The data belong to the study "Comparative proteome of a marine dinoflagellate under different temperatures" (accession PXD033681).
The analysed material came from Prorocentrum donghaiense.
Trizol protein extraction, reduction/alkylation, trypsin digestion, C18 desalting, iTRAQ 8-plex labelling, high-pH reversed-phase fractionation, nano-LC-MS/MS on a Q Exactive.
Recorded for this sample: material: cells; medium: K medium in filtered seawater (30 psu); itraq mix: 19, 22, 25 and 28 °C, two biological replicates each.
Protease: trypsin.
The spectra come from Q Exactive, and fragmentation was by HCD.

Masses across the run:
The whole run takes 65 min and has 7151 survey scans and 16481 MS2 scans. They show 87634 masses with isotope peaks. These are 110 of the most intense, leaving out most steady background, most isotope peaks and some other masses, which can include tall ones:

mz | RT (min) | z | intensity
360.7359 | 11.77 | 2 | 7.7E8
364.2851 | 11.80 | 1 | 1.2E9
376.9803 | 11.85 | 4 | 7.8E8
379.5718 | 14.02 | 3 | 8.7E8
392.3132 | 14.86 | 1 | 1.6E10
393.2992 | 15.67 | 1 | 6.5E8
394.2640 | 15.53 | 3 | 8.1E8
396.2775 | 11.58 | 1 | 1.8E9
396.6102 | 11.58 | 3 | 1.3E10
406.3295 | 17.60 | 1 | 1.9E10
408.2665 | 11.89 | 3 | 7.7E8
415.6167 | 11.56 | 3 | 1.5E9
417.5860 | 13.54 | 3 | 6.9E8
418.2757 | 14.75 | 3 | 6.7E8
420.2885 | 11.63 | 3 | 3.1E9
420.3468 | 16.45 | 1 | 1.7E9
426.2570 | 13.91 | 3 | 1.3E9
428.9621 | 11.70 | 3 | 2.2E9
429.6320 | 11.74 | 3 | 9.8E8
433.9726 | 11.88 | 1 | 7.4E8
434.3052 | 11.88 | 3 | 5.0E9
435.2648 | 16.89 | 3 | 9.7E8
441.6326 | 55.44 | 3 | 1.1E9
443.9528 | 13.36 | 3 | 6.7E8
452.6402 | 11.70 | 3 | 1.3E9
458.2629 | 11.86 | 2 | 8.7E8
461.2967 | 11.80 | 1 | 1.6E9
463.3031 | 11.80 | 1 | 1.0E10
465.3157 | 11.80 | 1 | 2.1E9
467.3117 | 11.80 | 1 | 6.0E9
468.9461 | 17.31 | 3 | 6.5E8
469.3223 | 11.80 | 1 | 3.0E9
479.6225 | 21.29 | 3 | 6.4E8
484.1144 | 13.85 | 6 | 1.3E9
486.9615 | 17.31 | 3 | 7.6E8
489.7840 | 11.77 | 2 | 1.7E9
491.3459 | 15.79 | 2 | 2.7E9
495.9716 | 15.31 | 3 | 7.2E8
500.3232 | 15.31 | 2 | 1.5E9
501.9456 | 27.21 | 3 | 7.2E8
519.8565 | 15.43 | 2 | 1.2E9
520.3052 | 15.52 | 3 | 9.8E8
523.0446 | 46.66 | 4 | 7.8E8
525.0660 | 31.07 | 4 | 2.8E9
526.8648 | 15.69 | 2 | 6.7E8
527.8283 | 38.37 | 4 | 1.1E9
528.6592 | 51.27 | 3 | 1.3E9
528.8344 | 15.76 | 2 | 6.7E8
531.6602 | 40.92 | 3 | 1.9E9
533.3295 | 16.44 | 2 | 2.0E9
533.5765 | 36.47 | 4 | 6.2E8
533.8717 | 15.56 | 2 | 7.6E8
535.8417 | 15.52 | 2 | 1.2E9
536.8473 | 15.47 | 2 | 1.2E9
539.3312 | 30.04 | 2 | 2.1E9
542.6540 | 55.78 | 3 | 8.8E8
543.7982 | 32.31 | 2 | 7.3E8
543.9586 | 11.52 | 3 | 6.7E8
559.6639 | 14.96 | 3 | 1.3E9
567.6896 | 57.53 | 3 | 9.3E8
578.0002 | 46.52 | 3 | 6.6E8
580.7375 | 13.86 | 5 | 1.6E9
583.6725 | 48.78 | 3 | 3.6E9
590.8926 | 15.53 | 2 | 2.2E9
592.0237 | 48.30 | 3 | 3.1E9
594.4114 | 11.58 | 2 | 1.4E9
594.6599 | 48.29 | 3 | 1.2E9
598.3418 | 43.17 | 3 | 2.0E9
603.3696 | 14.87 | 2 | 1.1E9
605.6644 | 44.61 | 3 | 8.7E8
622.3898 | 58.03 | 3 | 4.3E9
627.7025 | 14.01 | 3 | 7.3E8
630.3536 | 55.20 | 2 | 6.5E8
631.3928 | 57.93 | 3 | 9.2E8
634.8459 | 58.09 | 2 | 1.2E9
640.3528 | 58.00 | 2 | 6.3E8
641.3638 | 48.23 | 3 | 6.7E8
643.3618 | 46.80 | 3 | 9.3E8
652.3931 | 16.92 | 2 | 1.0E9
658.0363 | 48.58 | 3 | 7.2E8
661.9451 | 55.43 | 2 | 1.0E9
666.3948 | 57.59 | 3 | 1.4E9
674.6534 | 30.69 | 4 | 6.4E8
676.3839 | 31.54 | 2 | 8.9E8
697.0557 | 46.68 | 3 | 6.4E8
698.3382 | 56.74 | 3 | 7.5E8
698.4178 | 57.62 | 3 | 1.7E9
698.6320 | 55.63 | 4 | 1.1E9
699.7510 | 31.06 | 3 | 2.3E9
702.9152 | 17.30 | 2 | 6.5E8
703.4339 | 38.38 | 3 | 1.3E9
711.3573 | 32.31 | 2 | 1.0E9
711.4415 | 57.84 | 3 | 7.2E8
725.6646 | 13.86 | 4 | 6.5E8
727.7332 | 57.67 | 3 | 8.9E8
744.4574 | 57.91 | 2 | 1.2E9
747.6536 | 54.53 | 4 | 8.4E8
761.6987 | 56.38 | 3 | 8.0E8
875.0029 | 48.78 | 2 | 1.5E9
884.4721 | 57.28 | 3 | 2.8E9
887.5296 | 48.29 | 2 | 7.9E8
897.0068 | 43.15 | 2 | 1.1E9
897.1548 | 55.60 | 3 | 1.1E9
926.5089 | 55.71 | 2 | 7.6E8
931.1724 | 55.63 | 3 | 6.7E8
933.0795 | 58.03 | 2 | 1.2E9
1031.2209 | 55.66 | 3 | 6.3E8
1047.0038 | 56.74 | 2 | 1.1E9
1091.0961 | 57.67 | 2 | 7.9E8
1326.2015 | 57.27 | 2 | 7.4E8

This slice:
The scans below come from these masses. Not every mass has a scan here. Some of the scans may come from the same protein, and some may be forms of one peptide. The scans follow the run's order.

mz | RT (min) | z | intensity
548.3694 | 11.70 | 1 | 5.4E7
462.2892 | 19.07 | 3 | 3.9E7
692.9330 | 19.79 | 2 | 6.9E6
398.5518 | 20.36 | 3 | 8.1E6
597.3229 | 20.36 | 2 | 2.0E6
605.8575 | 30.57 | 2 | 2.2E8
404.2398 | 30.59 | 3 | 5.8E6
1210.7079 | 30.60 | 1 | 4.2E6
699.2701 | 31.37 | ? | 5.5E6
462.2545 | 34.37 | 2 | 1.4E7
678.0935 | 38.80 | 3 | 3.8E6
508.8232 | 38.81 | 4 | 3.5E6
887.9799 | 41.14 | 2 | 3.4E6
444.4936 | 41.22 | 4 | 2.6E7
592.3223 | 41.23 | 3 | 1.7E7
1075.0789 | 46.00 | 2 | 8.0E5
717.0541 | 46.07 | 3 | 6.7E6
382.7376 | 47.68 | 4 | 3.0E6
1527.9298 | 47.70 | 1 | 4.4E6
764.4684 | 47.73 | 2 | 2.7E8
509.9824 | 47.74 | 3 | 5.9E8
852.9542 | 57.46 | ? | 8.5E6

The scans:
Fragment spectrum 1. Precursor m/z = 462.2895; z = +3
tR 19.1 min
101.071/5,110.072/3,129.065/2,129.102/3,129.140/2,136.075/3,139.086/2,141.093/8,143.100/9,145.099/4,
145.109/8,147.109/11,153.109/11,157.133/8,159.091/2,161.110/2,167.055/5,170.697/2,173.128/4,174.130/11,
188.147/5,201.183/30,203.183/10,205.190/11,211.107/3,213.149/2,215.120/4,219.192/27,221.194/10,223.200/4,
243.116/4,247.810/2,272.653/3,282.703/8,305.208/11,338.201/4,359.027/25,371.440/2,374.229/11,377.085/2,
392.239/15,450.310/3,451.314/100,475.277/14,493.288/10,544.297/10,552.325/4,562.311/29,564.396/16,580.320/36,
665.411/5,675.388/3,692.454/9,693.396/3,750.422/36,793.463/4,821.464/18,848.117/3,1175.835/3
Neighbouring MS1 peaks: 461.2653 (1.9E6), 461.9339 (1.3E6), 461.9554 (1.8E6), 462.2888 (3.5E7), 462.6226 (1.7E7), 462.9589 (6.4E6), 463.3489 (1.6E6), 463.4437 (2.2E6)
Peptide candidates:
1. [iTRAQ8plex]-STSLGAIK[iTRAQ8plex] (0.50)
2. [iTRAQ8plex]-STSLGALK[iTRAQ8plex] (0.50)
The sequence fits with Ile and with Leu.
Peak labels for the leading candidate: 101.07 internal-GA-28; 129.07 internal-GA; 282.70 y2^2; 305.21 whole tag; 392.24 b1; 451.31 y1; 475.28 b2-18; 493.29 b2; 552.33 a3; 562.31 b3-18; 564.40 y2; 580.32 b3; 665.41 a4; 675.39 b4-18; 692.45 y4; 693.40 b4; 750.42 b5; 793.46 a6; 821.46 b6

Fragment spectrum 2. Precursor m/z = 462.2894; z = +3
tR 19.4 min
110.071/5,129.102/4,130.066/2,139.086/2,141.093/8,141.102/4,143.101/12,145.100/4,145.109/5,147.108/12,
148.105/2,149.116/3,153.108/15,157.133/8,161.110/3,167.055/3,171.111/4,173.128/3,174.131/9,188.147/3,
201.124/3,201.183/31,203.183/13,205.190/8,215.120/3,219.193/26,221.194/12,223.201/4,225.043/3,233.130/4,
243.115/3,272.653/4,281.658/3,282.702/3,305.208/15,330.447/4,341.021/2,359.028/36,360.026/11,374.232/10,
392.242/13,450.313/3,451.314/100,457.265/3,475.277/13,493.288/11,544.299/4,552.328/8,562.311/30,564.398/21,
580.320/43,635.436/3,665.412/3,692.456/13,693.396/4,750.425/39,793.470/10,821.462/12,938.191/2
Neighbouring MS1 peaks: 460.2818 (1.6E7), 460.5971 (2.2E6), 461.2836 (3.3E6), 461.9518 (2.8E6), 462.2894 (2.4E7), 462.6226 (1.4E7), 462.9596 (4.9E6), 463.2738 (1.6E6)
Peptide candidates:
1. [iTRAQ8plex]-STSLGAIK[iTRAQ8plex] (0.50)
2. [iTRAQ8plex]-STSLGALK[iTRAQ8plex] (0.50)
The sequence fits with Ile and with Leu.
Peak labels for the leading candidate: 171.11 internal-LG; 173.13 internal-SL-28; 201.12 internal-SL; 282.70 y2^2; 305.21 whole tag; 392.24 b1; 451.31 y1; 475.28 b2-18; 493.29 b2; 552.33 a3; 562.31 b3-18; 564.40 y2; 580.32 b3; 635.44 y3; 692.46 y4; 750.43 b5; 793.47 a6; 821.46 b6

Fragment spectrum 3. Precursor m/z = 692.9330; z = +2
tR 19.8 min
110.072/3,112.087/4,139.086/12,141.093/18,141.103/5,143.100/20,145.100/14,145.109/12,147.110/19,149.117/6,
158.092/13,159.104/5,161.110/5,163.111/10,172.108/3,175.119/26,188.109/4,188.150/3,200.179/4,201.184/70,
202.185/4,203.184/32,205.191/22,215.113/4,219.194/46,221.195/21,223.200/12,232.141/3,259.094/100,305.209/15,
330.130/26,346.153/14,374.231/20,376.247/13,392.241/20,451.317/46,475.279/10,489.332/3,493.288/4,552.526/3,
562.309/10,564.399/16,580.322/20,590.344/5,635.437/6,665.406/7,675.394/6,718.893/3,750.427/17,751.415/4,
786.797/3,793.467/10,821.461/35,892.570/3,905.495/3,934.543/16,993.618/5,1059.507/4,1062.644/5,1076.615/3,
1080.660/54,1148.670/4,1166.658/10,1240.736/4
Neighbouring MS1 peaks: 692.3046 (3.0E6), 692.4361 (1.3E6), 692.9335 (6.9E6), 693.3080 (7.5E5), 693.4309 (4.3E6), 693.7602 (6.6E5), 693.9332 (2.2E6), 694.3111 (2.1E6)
Peptide candidates:
1. [iTRAQ8plex]-STSLGAIK[iTRAQ8plex] (0.50)
2. [iTRAQ8plex]-STSLGALK[iTRAQ8plex] (0.50)
The sequence fits with Ile and with Leu.
Peak labels for the leading candidate: 305.21 whole tag; 392.24 b1; 451.32 y1; 475.28 b2-18; 493.29 b2; 562.31 b3-18; 564.40 y2; 580.32 b3; 635.44 y3; 675.39 b4-18; 750.43 b5; 793.47 a6; 821.46 b6; 892.57 y6; 934.54 b7; 993.62 y7

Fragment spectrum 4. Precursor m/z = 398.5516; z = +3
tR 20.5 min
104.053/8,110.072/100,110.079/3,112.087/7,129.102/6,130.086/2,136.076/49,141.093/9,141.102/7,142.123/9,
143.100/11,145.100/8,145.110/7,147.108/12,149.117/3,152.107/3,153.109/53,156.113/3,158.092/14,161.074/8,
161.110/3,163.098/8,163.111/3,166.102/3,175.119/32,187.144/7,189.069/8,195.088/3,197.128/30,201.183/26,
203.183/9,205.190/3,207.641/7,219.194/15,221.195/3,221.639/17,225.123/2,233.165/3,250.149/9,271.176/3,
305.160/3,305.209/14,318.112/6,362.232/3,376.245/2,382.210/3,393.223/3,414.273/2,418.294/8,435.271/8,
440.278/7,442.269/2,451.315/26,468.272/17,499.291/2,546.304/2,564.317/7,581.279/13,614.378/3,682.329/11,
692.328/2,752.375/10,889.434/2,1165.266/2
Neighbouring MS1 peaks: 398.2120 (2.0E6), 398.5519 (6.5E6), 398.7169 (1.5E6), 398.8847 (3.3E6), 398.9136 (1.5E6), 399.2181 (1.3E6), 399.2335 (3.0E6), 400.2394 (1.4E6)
Peptide candidates:
1. [iTRAQ8plex]-HGMEFLR (0.95)
Peak labels: 104.05 M immonium; 110.07 H immonium; 112.09 R-17 immonium; 158.09 y1-17; 175.12 y1; 221.64 b1^2; 250.15 b2^2; 271.18 y2-17; 318.11 internal-GME; 414.27 a1; 435.27 y3; 442.27 b1; 499.29 b2; 546.30 y4-18; 564.32 y4; 752.38 y6

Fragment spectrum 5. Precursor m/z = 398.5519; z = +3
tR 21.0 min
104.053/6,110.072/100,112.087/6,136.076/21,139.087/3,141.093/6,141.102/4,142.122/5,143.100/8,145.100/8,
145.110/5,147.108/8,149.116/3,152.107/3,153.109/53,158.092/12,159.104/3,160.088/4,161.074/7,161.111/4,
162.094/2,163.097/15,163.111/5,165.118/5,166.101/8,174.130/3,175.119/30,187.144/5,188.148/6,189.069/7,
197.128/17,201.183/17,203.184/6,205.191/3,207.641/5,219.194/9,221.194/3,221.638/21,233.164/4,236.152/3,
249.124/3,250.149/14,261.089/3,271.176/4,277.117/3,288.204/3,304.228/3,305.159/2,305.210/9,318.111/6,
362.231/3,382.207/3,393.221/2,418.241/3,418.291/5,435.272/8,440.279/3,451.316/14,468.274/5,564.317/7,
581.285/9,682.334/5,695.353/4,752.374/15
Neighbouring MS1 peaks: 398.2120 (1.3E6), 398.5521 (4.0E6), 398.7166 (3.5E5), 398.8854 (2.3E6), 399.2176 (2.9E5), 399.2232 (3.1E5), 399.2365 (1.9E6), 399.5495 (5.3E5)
Same precursor as scan 4. The peaks in common include scan 4's b1^2, b2^2, y1, y3, y4 and y6.
Peptide candidates:
1. [iTRAQ8plex]-HGMEFLR (0.99)
Peak labels: 104.05 M immonium; 110.07 H immonium; 112.09 R-17 immonium; 158.09 y1-17; 175.12 y1; 221.64 b1^2; 250.15 b2^2; 271.18 y2-17; 288.20 y2; 305.21 whole tag; 318.11 internal-GME; 418.24 y3-17; 435.27 y3; 564.32 y4; 695.35 y5; 752.37 y6

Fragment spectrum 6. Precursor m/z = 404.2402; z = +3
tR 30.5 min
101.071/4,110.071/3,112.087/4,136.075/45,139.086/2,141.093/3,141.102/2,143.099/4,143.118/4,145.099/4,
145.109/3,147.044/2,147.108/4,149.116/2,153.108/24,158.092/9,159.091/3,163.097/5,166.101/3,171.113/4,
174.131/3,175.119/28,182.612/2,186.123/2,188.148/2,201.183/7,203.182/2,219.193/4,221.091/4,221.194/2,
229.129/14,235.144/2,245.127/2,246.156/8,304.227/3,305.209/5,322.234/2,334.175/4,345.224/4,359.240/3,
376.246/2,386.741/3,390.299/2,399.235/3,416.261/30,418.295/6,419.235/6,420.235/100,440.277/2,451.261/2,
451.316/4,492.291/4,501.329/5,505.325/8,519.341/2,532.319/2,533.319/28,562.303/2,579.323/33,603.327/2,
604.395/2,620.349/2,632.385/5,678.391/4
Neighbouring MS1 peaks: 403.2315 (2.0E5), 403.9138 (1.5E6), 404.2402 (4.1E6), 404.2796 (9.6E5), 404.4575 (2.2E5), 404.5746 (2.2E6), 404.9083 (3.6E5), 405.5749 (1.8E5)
Peptide candidates:
1. [iTRAQ8plex]-DIVYGIAR (0.99)
Peak labels: 112.09 R-17 immonium; 136.08 Y immonium; 143.12 internal-GI-28; 158.09 y1-17; 171.11 internal-GI; 175.12 y1; 221.09 internal-YG; 229.13 y2-17; 246.16 y2; 305.21 whole tag; 334.18 internal-YGI; 359.24 y3; 399.24 y4-17; 416.26 y4; 420.24 b1; 505.33 a2; 533.32 b2; 579.32 y5; 604.40 a3; 632.39 b3; 678.39 y6

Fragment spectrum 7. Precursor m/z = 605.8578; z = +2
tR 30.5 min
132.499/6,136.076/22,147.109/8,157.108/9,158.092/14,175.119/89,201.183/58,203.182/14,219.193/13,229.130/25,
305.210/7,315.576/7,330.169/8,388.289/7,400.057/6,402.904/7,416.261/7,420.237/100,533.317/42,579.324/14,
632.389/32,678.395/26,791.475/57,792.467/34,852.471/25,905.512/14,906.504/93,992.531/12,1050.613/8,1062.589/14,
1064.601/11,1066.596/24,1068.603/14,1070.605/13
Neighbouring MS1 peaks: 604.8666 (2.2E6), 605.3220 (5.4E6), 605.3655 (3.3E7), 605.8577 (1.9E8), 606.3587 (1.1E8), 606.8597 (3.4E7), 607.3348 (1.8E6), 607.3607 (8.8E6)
Same neutral mass as scan 6, at another charge and at about the same time. The peaks in common include scan 6's b1, b2, b3, y1, y4, y5 and y6.
Peptide candidates:
1. [iTRAQ8plex]-DIVYGIAR (0.99)
Peak labels: 136.08 Y immonium; 157.11 y1-18; 158.09 y1-17; 175.12 y1; 229.13 y2-17; 305.21 whole tag; 416.26 y4; 420.24 b1; 533.32 b2; 579.32 y5; 632.39 b3; 678.40 y6; 791.48 y7; 852.47 b5

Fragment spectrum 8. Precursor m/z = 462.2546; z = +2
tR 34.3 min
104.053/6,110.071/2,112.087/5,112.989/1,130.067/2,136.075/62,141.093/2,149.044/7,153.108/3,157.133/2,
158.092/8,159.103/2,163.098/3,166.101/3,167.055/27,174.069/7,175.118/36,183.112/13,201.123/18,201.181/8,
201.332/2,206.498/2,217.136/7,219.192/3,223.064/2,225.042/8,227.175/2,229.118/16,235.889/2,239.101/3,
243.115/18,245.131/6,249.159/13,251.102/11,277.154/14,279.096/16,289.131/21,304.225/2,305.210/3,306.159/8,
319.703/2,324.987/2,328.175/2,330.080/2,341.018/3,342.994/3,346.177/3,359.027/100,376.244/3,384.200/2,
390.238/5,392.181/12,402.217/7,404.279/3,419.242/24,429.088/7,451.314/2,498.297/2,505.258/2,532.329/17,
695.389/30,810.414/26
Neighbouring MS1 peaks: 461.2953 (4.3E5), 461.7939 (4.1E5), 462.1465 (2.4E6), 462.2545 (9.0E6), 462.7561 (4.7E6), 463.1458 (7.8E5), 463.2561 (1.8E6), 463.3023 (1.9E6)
Peptide candidates:
1. IDYIIMR (0.50)
2. IDYILMR (0.50)
The sequence fits with Ile and with Leu.
Peak labels for the leading candidate: 104.05 M immonium; 112.09 R-17 immonium; 136.08 Y immonium; 158.09 y1-17; 175.12 y1; 201.12 a2; 217.14 internal-IM-28; 227.18 internal-II; 229.12 b2; 245.13 internal-IM; 249.16 internal-YI-28; 251.10 internal-DY-28; 277.15 internal-YI; 279.10 internal-DY; 289.13 y2-17; 306.16 y2; 390.24 internal-YII; 392.18 b3; 402.22 y3-17; 419.24 y3; 532.33 y4; 695.39 y5; 810.41 y6

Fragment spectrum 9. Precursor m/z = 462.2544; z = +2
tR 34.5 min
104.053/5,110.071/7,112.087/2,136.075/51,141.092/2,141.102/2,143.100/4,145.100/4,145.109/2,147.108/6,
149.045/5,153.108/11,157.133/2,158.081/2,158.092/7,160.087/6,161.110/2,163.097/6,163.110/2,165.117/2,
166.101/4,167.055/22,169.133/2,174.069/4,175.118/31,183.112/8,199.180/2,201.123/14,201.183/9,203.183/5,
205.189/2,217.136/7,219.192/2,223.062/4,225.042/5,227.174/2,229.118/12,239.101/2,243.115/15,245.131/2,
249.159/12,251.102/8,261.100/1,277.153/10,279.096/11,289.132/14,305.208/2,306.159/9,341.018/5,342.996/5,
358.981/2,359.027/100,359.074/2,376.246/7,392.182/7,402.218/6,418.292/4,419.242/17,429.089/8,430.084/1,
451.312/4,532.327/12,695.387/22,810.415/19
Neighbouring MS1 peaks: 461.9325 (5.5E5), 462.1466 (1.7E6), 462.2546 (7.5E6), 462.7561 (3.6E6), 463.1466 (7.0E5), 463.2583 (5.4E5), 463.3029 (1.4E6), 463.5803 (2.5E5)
Peptide candidates:
1. IDYIIMR (0.50)
2. IDYILMR (0.50)
The sequence fits with Ile and with Leu.
Peak labels for the leading candidate: 104.05 M immonium; 112.09 R-17 immonium; 136.08 Y immonium; 158.09 y1-17; 175.12 y1; 201.12 a2; 229.12 b2; 289.13 y2-17; 306.16 y2; 392.18 b3; 402.22 y3-17; 419.24 y3; 532.33 y4; 695.39 y5; 810.42 y6

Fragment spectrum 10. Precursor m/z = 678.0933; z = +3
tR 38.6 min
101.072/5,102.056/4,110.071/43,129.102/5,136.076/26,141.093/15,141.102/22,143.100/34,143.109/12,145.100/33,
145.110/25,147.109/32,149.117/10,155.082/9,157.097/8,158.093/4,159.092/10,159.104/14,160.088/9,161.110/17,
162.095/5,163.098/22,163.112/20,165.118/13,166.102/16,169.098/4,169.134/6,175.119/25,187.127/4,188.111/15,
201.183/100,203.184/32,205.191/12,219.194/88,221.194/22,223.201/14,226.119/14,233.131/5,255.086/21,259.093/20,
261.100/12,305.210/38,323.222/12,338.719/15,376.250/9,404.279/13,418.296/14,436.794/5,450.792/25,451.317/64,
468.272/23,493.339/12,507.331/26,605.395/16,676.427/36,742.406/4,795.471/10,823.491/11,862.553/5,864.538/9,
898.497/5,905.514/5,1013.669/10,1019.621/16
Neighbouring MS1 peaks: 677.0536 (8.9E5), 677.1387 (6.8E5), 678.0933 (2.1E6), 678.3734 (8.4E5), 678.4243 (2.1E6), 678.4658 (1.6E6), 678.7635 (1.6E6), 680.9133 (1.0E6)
Peptide candidates:
1. [iTRAQ8plex]-YK[iTRAQ8plex]LPVFPQK[iTRAQ8plex] (0.99)
Peak labels: 101.07 Q immonium; 136.08 Y immonium; 305.21 whole tag; 338.72 y3^2; 450.79 b2^2; 451.32 y1; 468.27 b1; 507.33 b3^2; 605.40 b5^2; 676.43 y3; 823.49 y4; 1013.67 b3; 1019.62 y6

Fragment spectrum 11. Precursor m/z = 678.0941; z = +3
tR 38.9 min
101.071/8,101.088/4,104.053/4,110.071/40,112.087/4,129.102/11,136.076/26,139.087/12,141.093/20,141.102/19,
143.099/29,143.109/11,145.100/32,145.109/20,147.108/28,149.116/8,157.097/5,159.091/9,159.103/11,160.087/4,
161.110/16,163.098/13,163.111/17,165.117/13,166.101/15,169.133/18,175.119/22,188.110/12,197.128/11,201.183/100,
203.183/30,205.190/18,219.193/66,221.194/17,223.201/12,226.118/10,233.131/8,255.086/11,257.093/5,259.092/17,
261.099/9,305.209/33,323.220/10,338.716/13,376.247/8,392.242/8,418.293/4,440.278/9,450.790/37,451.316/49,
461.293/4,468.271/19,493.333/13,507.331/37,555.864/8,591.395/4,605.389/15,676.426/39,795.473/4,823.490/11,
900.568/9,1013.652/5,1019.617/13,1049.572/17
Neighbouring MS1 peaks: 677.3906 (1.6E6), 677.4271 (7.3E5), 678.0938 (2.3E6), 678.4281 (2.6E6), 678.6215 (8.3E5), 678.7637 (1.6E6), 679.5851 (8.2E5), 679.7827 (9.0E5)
Same precursor as scan 10 and at about the same time. Shared peaks include that scan's b3, b3^2, b5^2, y1, y3, y3^2, y4 and y6.
Peptide candidates:
1. [iTRAQ8plex]-YK[iTRAQ8plex]LPVFPQK[iTRAQ8plex] (0.99)
Peak labels: 101.07 Q immonium; 136.08 Y immonium; 305.21 whole tag; 338.72 y3^2; 440.28 a1; 450.79 b2^2; 451.32 y1; 468.27 b1; 507.33 b3^2; 555.86 b4^2; 605.39 b5^2; 676.43 y3; 823.49 y4; 900.57 b2; 1013.65 b3; 1019.62 y6

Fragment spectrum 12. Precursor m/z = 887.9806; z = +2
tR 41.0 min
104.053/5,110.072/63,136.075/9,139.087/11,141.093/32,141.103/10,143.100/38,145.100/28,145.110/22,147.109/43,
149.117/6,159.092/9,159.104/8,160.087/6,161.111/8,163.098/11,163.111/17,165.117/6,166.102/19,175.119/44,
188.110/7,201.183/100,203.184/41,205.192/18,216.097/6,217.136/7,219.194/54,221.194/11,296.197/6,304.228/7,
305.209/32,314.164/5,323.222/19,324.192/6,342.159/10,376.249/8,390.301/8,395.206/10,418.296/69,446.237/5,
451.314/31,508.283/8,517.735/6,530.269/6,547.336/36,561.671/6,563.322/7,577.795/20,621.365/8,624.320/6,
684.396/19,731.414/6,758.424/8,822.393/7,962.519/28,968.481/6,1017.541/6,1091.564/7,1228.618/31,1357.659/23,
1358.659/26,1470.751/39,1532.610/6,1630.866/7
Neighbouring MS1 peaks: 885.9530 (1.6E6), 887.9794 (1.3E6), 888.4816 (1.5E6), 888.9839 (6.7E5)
Peptide candidates:
1. [iTRAQ8plex]-LEHEGFHILGYR (0.99)
Peak labels: 110.07 H immonium; 136.08 Y immonium; 175.12 y1; 305.21 whole tag; 390.30 a1; 395.21 y3; 418.30 b1; 508.28 y4; 547.34 b2; 577.80 b7^2; 621.37 y5; 684.40 b3; 758.42 y6; 962.52 y8; 1017.54 b6; 1091.56 y9; 1228.62 y10; 1357.66 y11; 1358.66 y11+i

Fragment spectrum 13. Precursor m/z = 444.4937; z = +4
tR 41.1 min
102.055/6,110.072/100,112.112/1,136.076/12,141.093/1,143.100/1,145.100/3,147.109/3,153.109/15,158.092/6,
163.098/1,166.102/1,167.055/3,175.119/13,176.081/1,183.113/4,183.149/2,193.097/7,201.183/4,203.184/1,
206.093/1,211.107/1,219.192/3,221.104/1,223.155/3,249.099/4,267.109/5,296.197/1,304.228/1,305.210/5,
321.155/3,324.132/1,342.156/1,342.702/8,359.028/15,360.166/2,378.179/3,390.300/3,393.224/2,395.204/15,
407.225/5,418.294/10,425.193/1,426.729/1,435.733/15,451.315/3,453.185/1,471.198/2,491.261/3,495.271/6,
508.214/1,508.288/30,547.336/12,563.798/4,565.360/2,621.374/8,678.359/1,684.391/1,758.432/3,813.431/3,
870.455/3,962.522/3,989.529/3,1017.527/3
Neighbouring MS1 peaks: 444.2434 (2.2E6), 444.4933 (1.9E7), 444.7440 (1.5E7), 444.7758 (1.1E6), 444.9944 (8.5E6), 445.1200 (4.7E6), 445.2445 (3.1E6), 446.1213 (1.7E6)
The same neutral mass as scan 12, at another charge and at about the same time. Recurring here: scan 12's b3, b6, y1, y3, y4, y5, y6 and y8.
Peptide candidates:
1. [iTRAQ8plex]-LEHEGFHILGYR (0.99)
Peak labels: 102.06 E immonium; 110.07 H immonium; 136.08 Y immonium; 158.09 y1-17; 175.12 y1; 249.10 internal-EH-18; 267.11 internal-EH; 305.21 whole tag; 321.16 y2-17; 324.13 internal-HEG; 342.16 internal-GFH; 342.70 b3^2; 378.18 y3-17; 390.30 a1; 395.20 y3; 407.23 b4^2; 418.29 b1; 426.73 b5-18^2; 435.73 b5^2; 471.20 internal-HEGF; 491.26 y4-17; 508.29 y4; 547.34 b2; 621.37 y5; 684.39 b3; 758.43 y6; 813.43 b4; 870.46 b5; 962.52 y8; 989.53 a6; 1017.53 b6

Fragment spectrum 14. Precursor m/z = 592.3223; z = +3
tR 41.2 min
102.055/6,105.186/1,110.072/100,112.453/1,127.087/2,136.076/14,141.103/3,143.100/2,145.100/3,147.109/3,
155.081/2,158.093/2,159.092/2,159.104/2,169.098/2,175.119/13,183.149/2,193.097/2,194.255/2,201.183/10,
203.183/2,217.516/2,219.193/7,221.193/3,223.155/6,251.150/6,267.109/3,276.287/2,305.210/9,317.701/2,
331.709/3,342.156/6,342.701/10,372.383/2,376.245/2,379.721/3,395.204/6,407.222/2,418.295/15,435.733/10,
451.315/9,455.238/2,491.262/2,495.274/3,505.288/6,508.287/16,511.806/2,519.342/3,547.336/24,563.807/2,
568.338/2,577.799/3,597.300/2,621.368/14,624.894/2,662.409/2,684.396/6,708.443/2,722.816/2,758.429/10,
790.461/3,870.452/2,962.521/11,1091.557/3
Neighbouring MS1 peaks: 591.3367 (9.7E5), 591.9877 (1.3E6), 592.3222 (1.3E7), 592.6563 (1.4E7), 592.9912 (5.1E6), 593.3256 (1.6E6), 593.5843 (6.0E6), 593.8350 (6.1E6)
The same neutral mass as scan 13, in a different charge state and at about the same time. Recurring here: that scan's b5, b5^2, y1, y3, y4, y5, y6 and y8.
Peptide candidates:
1. [iTRAQ8plex]-LEHEGFHILGYR (0.99)
Peak labels: 102.06 E immonium; 110.07 H immonium; 136.08 Y immonium; 158.09 y1-17; 175.12 y1; 223.16 internal-HI-28; 251.15 internal-HI; 267.11 internal-EH; 305.21 whole tag; 342.16 internal-GFH; 342.70 b3^2; 379.72 y6^2; 395.20 y3; 407.22 b4^2; 418.30 b1; 435.73 b5^2; 455.24 internal-GFHI; 491.26 y4-17; 508.29 y4; 519.34 a2; 547.34 b2; 577.80 b7^2; 621.37 y5; 684.40 b3; 758.43 y6; 870.45 b5; 962.52 y8; 1091.56 y9

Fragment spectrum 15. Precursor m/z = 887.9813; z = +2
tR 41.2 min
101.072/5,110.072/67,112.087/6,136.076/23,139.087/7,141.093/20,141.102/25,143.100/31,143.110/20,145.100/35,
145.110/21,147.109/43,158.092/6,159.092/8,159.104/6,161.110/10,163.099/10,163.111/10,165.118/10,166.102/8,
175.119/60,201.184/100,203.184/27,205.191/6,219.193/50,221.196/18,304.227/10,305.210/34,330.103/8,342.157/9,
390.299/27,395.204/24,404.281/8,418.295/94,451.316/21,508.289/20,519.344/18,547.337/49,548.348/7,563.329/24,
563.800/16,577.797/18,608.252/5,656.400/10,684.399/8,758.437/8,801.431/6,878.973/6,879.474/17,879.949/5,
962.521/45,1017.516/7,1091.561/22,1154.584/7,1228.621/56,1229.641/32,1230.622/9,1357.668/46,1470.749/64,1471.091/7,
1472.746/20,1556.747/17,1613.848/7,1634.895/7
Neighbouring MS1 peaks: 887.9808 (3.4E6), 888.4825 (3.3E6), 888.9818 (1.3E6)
The same precursor as scan 12 and at about the same time. Recurring here: that scan's y1, y3, y4, y6, y8, y9, y10 and y11.
Peptide candidates:
1. [iTRAQ8plex]-LEHEGFHILGYR (0.99)
Peak labels: 110.07 H immonium; 112.09 R-17 immonium; 136.08 Y immonium; 158.09 y1-17; 175.12 y1; 305.21 whole tag; 342.16 internal-GFH; 390.30 a1; 395.20 y3; 418.30 b1; 508.29 y4; 519.34 a2; 547.34 b2; 577.80 b7^2; 656.40 a3; 684.40 b3; 758.44 y6; 878.97 precursor-18^2; 879.47 precursor-17^2; 962.52 y8; 1017.52 b6; 1091.56 y9; 1154.58 b7; 1228.62 y10; 1357.67 y11

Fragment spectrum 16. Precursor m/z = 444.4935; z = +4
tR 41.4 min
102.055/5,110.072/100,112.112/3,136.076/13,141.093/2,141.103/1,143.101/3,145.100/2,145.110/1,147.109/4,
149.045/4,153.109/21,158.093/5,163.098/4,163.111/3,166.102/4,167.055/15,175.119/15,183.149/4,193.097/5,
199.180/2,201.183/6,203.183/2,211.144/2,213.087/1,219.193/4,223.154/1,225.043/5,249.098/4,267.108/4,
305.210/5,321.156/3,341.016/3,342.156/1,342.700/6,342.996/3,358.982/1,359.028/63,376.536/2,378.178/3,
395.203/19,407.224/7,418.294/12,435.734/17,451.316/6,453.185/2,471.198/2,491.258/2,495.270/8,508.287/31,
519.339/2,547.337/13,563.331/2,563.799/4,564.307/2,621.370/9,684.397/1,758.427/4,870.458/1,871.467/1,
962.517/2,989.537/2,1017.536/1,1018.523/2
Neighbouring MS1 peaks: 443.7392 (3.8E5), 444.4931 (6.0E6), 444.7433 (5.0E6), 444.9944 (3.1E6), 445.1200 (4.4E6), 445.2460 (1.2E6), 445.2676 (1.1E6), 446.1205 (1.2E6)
Same neutral mass as scan 14, in a different charge state and at about the same time. Shared peaks include scan 14's b5, b5^2, y1, y3, y4, y5, y6 and y8.
Peptide candidates:
1. [iTRAQ8plex]-LEHEGFHILGYR (0.99)
Peak labels: 102.06 E immonium; 110.07 H immonium; 136.08 Y immonium; 158.09 y1-17; 175.12 y1; 249.10 internal-EH-18; 267.11 internal-EH; 305.21 whole tag; 321.16 y2-17; 342.16 internal-GFH; 342.70 b3^2; 378.18 y3-17; 395.20 y3; 407.22 b4^2; 418.29 b1; 435.73 b5^2; 471.20 internal-HEGF; 491.26 y4-17; 508.29 y4; 519.34 a2; 547.34 b2; 621.37 y5; 684.40 b3; 758.43 y6; 870.46 b5; 871.47 b5+i; 962.52 y8; 989.54 a6; 1017.54 b6

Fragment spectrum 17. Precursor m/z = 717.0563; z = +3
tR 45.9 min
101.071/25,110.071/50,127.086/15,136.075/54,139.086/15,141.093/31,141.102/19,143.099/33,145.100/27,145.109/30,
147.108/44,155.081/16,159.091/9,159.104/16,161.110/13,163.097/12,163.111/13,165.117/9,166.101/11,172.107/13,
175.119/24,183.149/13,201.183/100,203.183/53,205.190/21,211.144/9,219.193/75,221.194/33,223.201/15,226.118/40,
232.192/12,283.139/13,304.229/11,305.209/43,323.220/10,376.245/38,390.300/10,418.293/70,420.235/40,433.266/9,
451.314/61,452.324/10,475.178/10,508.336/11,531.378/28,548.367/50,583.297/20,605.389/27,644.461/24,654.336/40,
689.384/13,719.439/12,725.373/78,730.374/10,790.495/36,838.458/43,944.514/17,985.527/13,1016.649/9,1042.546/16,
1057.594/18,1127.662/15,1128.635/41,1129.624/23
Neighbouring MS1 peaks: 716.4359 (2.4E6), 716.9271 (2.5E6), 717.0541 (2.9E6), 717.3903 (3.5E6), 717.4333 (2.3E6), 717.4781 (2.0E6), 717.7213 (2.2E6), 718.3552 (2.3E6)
Peptide candidates:
1. [iTRAQ8plex]-DYAAIFGPQYNGPK[iTRAQ8plex] (0.99)
Peak labels: 101.07 Q immonium; 136.08 Y immonium; 283.14 internal-GPQ; 305.21 whole tag; 420.24 b1; 451.31 y1; 548.37 y2; 583.30 b2; 605.39 y3; 654.34 b3; 719.44 y4; 725.37 b4; 838.46 b5; 985.53 b6; 1042.55 b7

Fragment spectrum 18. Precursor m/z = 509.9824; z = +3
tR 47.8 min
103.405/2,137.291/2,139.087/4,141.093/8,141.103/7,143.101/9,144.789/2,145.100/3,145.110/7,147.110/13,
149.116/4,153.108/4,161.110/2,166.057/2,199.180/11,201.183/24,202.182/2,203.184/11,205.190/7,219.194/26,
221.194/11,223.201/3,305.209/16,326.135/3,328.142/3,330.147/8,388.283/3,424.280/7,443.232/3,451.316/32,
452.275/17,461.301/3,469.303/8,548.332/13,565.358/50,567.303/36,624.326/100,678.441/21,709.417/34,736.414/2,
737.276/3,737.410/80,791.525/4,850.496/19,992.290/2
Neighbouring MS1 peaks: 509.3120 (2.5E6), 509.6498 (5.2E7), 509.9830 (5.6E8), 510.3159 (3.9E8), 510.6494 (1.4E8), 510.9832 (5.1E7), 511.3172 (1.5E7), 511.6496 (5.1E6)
Peptide candidates:
1. [iTRAQ8plex]-FDGIILNK[iTRAQ8plex] (0.99)
Peak labels: 305.21 whole tag; 424.28 a1; 451.32 y1; 452.28 b1; 548.33 y2-17; 565.36 y2; 567.30 b2; 624.33 b3; 678.44 y3; 709.42 a4; 737.41 b4; 791.53 y4; 850.50 b5

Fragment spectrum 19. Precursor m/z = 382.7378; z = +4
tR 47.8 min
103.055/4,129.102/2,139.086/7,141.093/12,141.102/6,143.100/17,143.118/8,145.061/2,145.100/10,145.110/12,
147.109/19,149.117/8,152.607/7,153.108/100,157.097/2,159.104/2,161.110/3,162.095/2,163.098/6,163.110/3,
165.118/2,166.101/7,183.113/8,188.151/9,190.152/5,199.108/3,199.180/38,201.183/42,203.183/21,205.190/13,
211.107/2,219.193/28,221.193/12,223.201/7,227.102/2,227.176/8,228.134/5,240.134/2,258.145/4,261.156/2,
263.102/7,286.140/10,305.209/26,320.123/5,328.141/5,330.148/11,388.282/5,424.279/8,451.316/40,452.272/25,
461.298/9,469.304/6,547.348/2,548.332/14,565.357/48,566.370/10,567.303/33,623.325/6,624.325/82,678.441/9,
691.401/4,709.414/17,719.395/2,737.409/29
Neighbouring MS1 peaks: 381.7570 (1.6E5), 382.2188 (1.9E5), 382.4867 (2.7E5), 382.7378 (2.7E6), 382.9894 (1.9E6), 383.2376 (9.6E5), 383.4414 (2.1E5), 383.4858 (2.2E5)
The same neutral mass as scan 18, at another charge and at about the same time. Recurring here: scan 18's b2, b3, b4, y1, y2 and y3.
Peptide candidates:
1. [iTRAQ8plex]-FDGIILNK[iTRAQ8plex] (0.99)
Peak labels: 286.14 internal-DGI; 305.21 whole tag; 424.28 a1; 451.32 y1; 547.35 y2-18; 548.33 y2-17; 565.36 y2; 567.30 b2; 624.33 b3; 678.44 y3; 709.41 a4; 719.40 b4-18; 737.41 b4

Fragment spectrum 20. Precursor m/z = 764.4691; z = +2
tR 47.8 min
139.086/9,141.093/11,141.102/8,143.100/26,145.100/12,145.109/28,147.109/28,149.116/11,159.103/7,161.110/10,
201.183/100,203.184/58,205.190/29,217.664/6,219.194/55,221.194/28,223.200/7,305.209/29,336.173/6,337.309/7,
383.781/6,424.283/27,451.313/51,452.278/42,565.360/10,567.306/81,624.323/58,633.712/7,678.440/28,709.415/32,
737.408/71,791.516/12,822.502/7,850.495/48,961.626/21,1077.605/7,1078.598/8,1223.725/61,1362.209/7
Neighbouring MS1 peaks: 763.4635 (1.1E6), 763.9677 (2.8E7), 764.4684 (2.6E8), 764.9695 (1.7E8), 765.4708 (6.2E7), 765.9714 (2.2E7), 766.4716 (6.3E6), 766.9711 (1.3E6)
Same neutral mass as scan 19, at another charge and at about the same time. Recurring here: scan 19's b2, b3, b4, y1, y2 and y3.
Peptide candidates:
1. [iTRAQ8plex]-FDGIILNK[iTRAQ8plex] (0.99)
Peak labels: 305.21 whole tag; 424.28 a1; 451.31 y1; 452.28 b1; 565.36 y2; 567.31 b2; 624.32 b3; 678.44 y3; 709.42 a4; 737.41 b4; 791.52 y4; 822.50 a5; 850.50 b5; 961.63 y6; 1077.61 b7

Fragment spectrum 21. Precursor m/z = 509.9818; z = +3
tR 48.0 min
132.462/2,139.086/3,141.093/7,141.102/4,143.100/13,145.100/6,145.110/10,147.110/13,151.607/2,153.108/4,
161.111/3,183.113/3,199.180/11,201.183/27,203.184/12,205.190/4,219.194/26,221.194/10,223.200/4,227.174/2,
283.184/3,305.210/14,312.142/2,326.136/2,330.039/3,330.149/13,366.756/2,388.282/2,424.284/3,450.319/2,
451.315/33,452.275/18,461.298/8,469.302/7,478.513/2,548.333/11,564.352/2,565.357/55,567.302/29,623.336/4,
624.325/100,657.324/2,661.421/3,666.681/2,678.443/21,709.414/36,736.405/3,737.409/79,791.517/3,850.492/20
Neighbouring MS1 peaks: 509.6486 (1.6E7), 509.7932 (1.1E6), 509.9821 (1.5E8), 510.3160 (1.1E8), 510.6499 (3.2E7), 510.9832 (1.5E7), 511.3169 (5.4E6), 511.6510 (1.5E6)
Same neutral mass as scan 20, in a different charge state and at about the same time. Shared peaks include that scan's b2, b3, b4, b5, y1, y2, y3 and y4.
Peptide candidates:
1. [iTRAQ8plex]-FDGIILNK[iTRAQ8plex] (0.99)
Peak labels: 199.18 internal-II-28; 227.17 internal-II; 283.18 y2^2; 305.21 whole tag; 424.28 a1; 451.32 y1; 452.28 b1; 548.33 y2-17; 565.36 y2; 567.30 b2; 624.33 b3; 661.42 y3-17; 678.44 y3; 709.41 a4; 737.41 b4; 791.52 y4; 850.49 b5

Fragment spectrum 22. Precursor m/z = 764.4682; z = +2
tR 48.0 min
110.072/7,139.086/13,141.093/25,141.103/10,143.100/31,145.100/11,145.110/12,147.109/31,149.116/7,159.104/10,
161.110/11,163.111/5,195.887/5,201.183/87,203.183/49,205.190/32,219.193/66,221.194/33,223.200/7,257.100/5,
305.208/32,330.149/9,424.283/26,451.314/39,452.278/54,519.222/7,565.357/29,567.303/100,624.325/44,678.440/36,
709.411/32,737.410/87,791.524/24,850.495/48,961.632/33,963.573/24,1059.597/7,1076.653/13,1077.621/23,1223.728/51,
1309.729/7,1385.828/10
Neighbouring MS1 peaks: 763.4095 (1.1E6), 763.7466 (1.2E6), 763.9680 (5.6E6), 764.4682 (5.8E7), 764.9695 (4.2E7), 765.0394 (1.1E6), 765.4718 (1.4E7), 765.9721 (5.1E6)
The same neutral mass as scan 19, at another charge and at about the same time. Recurring here: that scan's b2, b3, b4, y1, y2 and y3.
Peptide candidates:
1. [iTRAQ8plex]-FDGIILNK[iTRAQ8plex] (0.99)
Peak labels: 305.21 whole tag; 424.28 a1; 451.31 y1; 452.28 b1; 565.36 y2; 567.30 b2; 624.33 b3; 678.44 y3; 709.41 a4; 737.41 b4; 791.52 y4; 850.50 b5; 961.63 y6; 963.57 b6; 1059.60 b7-18; 1076.65 y7; 1077.62 b7

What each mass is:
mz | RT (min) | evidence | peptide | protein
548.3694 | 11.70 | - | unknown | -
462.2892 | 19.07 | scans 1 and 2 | [iTRAQ8plex]-STSLGAIK[iTRAQ8plex] (I or L uncertain) | ADP,ATP carrier protein (A0ABN9TT00)
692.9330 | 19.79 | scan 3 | [iTRAQ8plex]-STSLGAIK[iTRAQ8plex] (I or L uncertain) | ADP,ATP carrier protein (A0ABN9TT00)
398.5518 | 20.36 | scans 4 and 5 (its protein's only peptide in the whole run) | [iTRAQ8plex]-HGMEFLR | Aminoacyl-transfer RNA synthetases class-II family profile domain-containing protein (A0ABN9RX05) (rests on one peptide)
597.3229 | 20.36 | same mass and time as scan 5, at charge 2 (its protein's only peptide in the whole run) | [iTRAQ8plex]-HGMEFLR | Aminoacyl-transfer RNA synthetases class-II family profile domain-containing protein (A0ABN9RX05) (rests on one peptide)
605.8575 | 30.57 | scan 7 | [iTRAQ8plex]-DIVYGIAR | ADP,ATP carrier protein (A0ABN9TT00)
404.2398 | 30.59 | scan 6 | [iTRAQ8plex]-DIVYGIAR | ADP,ATP carrier protein (A0ABN9TT00)
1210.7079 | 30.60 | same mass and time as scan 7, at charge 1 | [iTRAQ8plex]-DIVYGIAR | ADP,ATP carrier protein (A0ABN9TT00)
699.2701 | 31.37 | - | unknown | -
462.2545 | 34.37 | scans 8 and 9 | IDYIIMR (I or L uncertain) | 50S ribosomal protein L17 (A0ABN9SVA7)
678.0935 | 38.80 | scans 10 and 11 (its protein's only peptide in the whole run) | [iTRAQ8plex]-YK[iTRAQ8plex]LPVFPQK[iTRAQ8plex] | Tudor-knot domain-containing protein (A0ABN9TGN2) (rests on one peptide)
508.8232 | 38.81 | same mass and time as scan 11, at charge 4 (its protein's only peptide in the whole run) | [iTRAQ8plex]-YK[iTRAQ8plex]LPVFPQK[iTRAQ8plex] | Tudor-knot domain-containing protein (A0ABN9TGN2) (rests on one peptide)
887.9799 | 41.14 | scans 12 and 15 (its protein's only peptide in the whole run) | [iTRAQ8plex]-LEHEGFHILGYR | RING-type E3 ubiquitin transferase (A0ABN9SNK4) (rests on one peptide)
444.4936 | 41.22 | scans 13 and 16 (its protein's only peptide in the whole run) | [iTRAQ8plex]-LEHEGFHILGYR | RING-type E3 ubiquitin transferase (A0ABN9SNK4) (rests on one peptide)
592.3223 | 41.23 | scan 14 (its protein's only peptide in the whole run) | [iTRAQ8plex]-LEHEGFHILGYR | RING-type E3 ubiquitin transferase (A0ABN9SNK4) (rests on one peptide)
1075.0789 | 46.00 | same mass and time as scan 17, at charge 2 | [iTRAQ8plex]-DYAAIFGPQYNGPK[iTRAQ8plex] | 50S ribosomal protein L17 (A0ABN9SVA7)
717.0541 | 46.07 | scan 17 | [iTRAQ8plex]-DYAAIFGPQYNGPK[iTRAQ8plex] | 50S ribosomal protein L17 (A0ABN9SVA7)
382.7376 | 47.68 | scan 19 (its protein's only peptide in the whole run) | [iTRAQ8plex]-FDGIILNK[iTRAQ8plex] | 50S ribosomal protein L5, chloroplastic (A0ABN9U5U9) (rests on one peptide)
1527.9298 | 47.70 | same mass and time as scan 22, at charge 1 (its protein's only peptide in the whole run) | [iTRAQ8plex]-FDGIILNK[iTRAQ8plex] | 50S ribosomal protein L5, chloroplastic (A0ABN9U5U9) (rests on one peptide)
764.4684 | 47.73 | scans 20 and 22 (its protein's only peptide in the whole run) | [iTRAQ8plex]-FDGIILNK[iTRAQ8plex] | 50S ribosomal protein L5, chloroplastic (A0ABN9U5U9) (rests on one peptide)
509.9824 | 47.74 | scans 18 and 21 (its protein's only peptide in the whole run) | [iTRAQ8plex]-FDGIILNK[iTRAQ8plex] | 50S ribosomal protein L5, chloroplastic (A0ABN9U5U9) (rests on one peptide)
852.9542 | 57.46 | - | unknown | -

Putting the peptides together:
- Scans 1, 2, 3, 6 and 7: 2 peptides of ADP,ATP carrier protein (PCOR1329_LOCUS42044, A0ABN9TT00, Prorocentrum cordatum). These scans cover residues 255-262 and 327-334 of its 363 residues.
- Scans 8, 9 and 17: 2 peptides of 50S ribosomal protein L17 (PCOR1329_LOCUS32861, A0ABN9SVA7, Prorocentrum cordatum). These scans cover residues 96-116 of its 239 residues.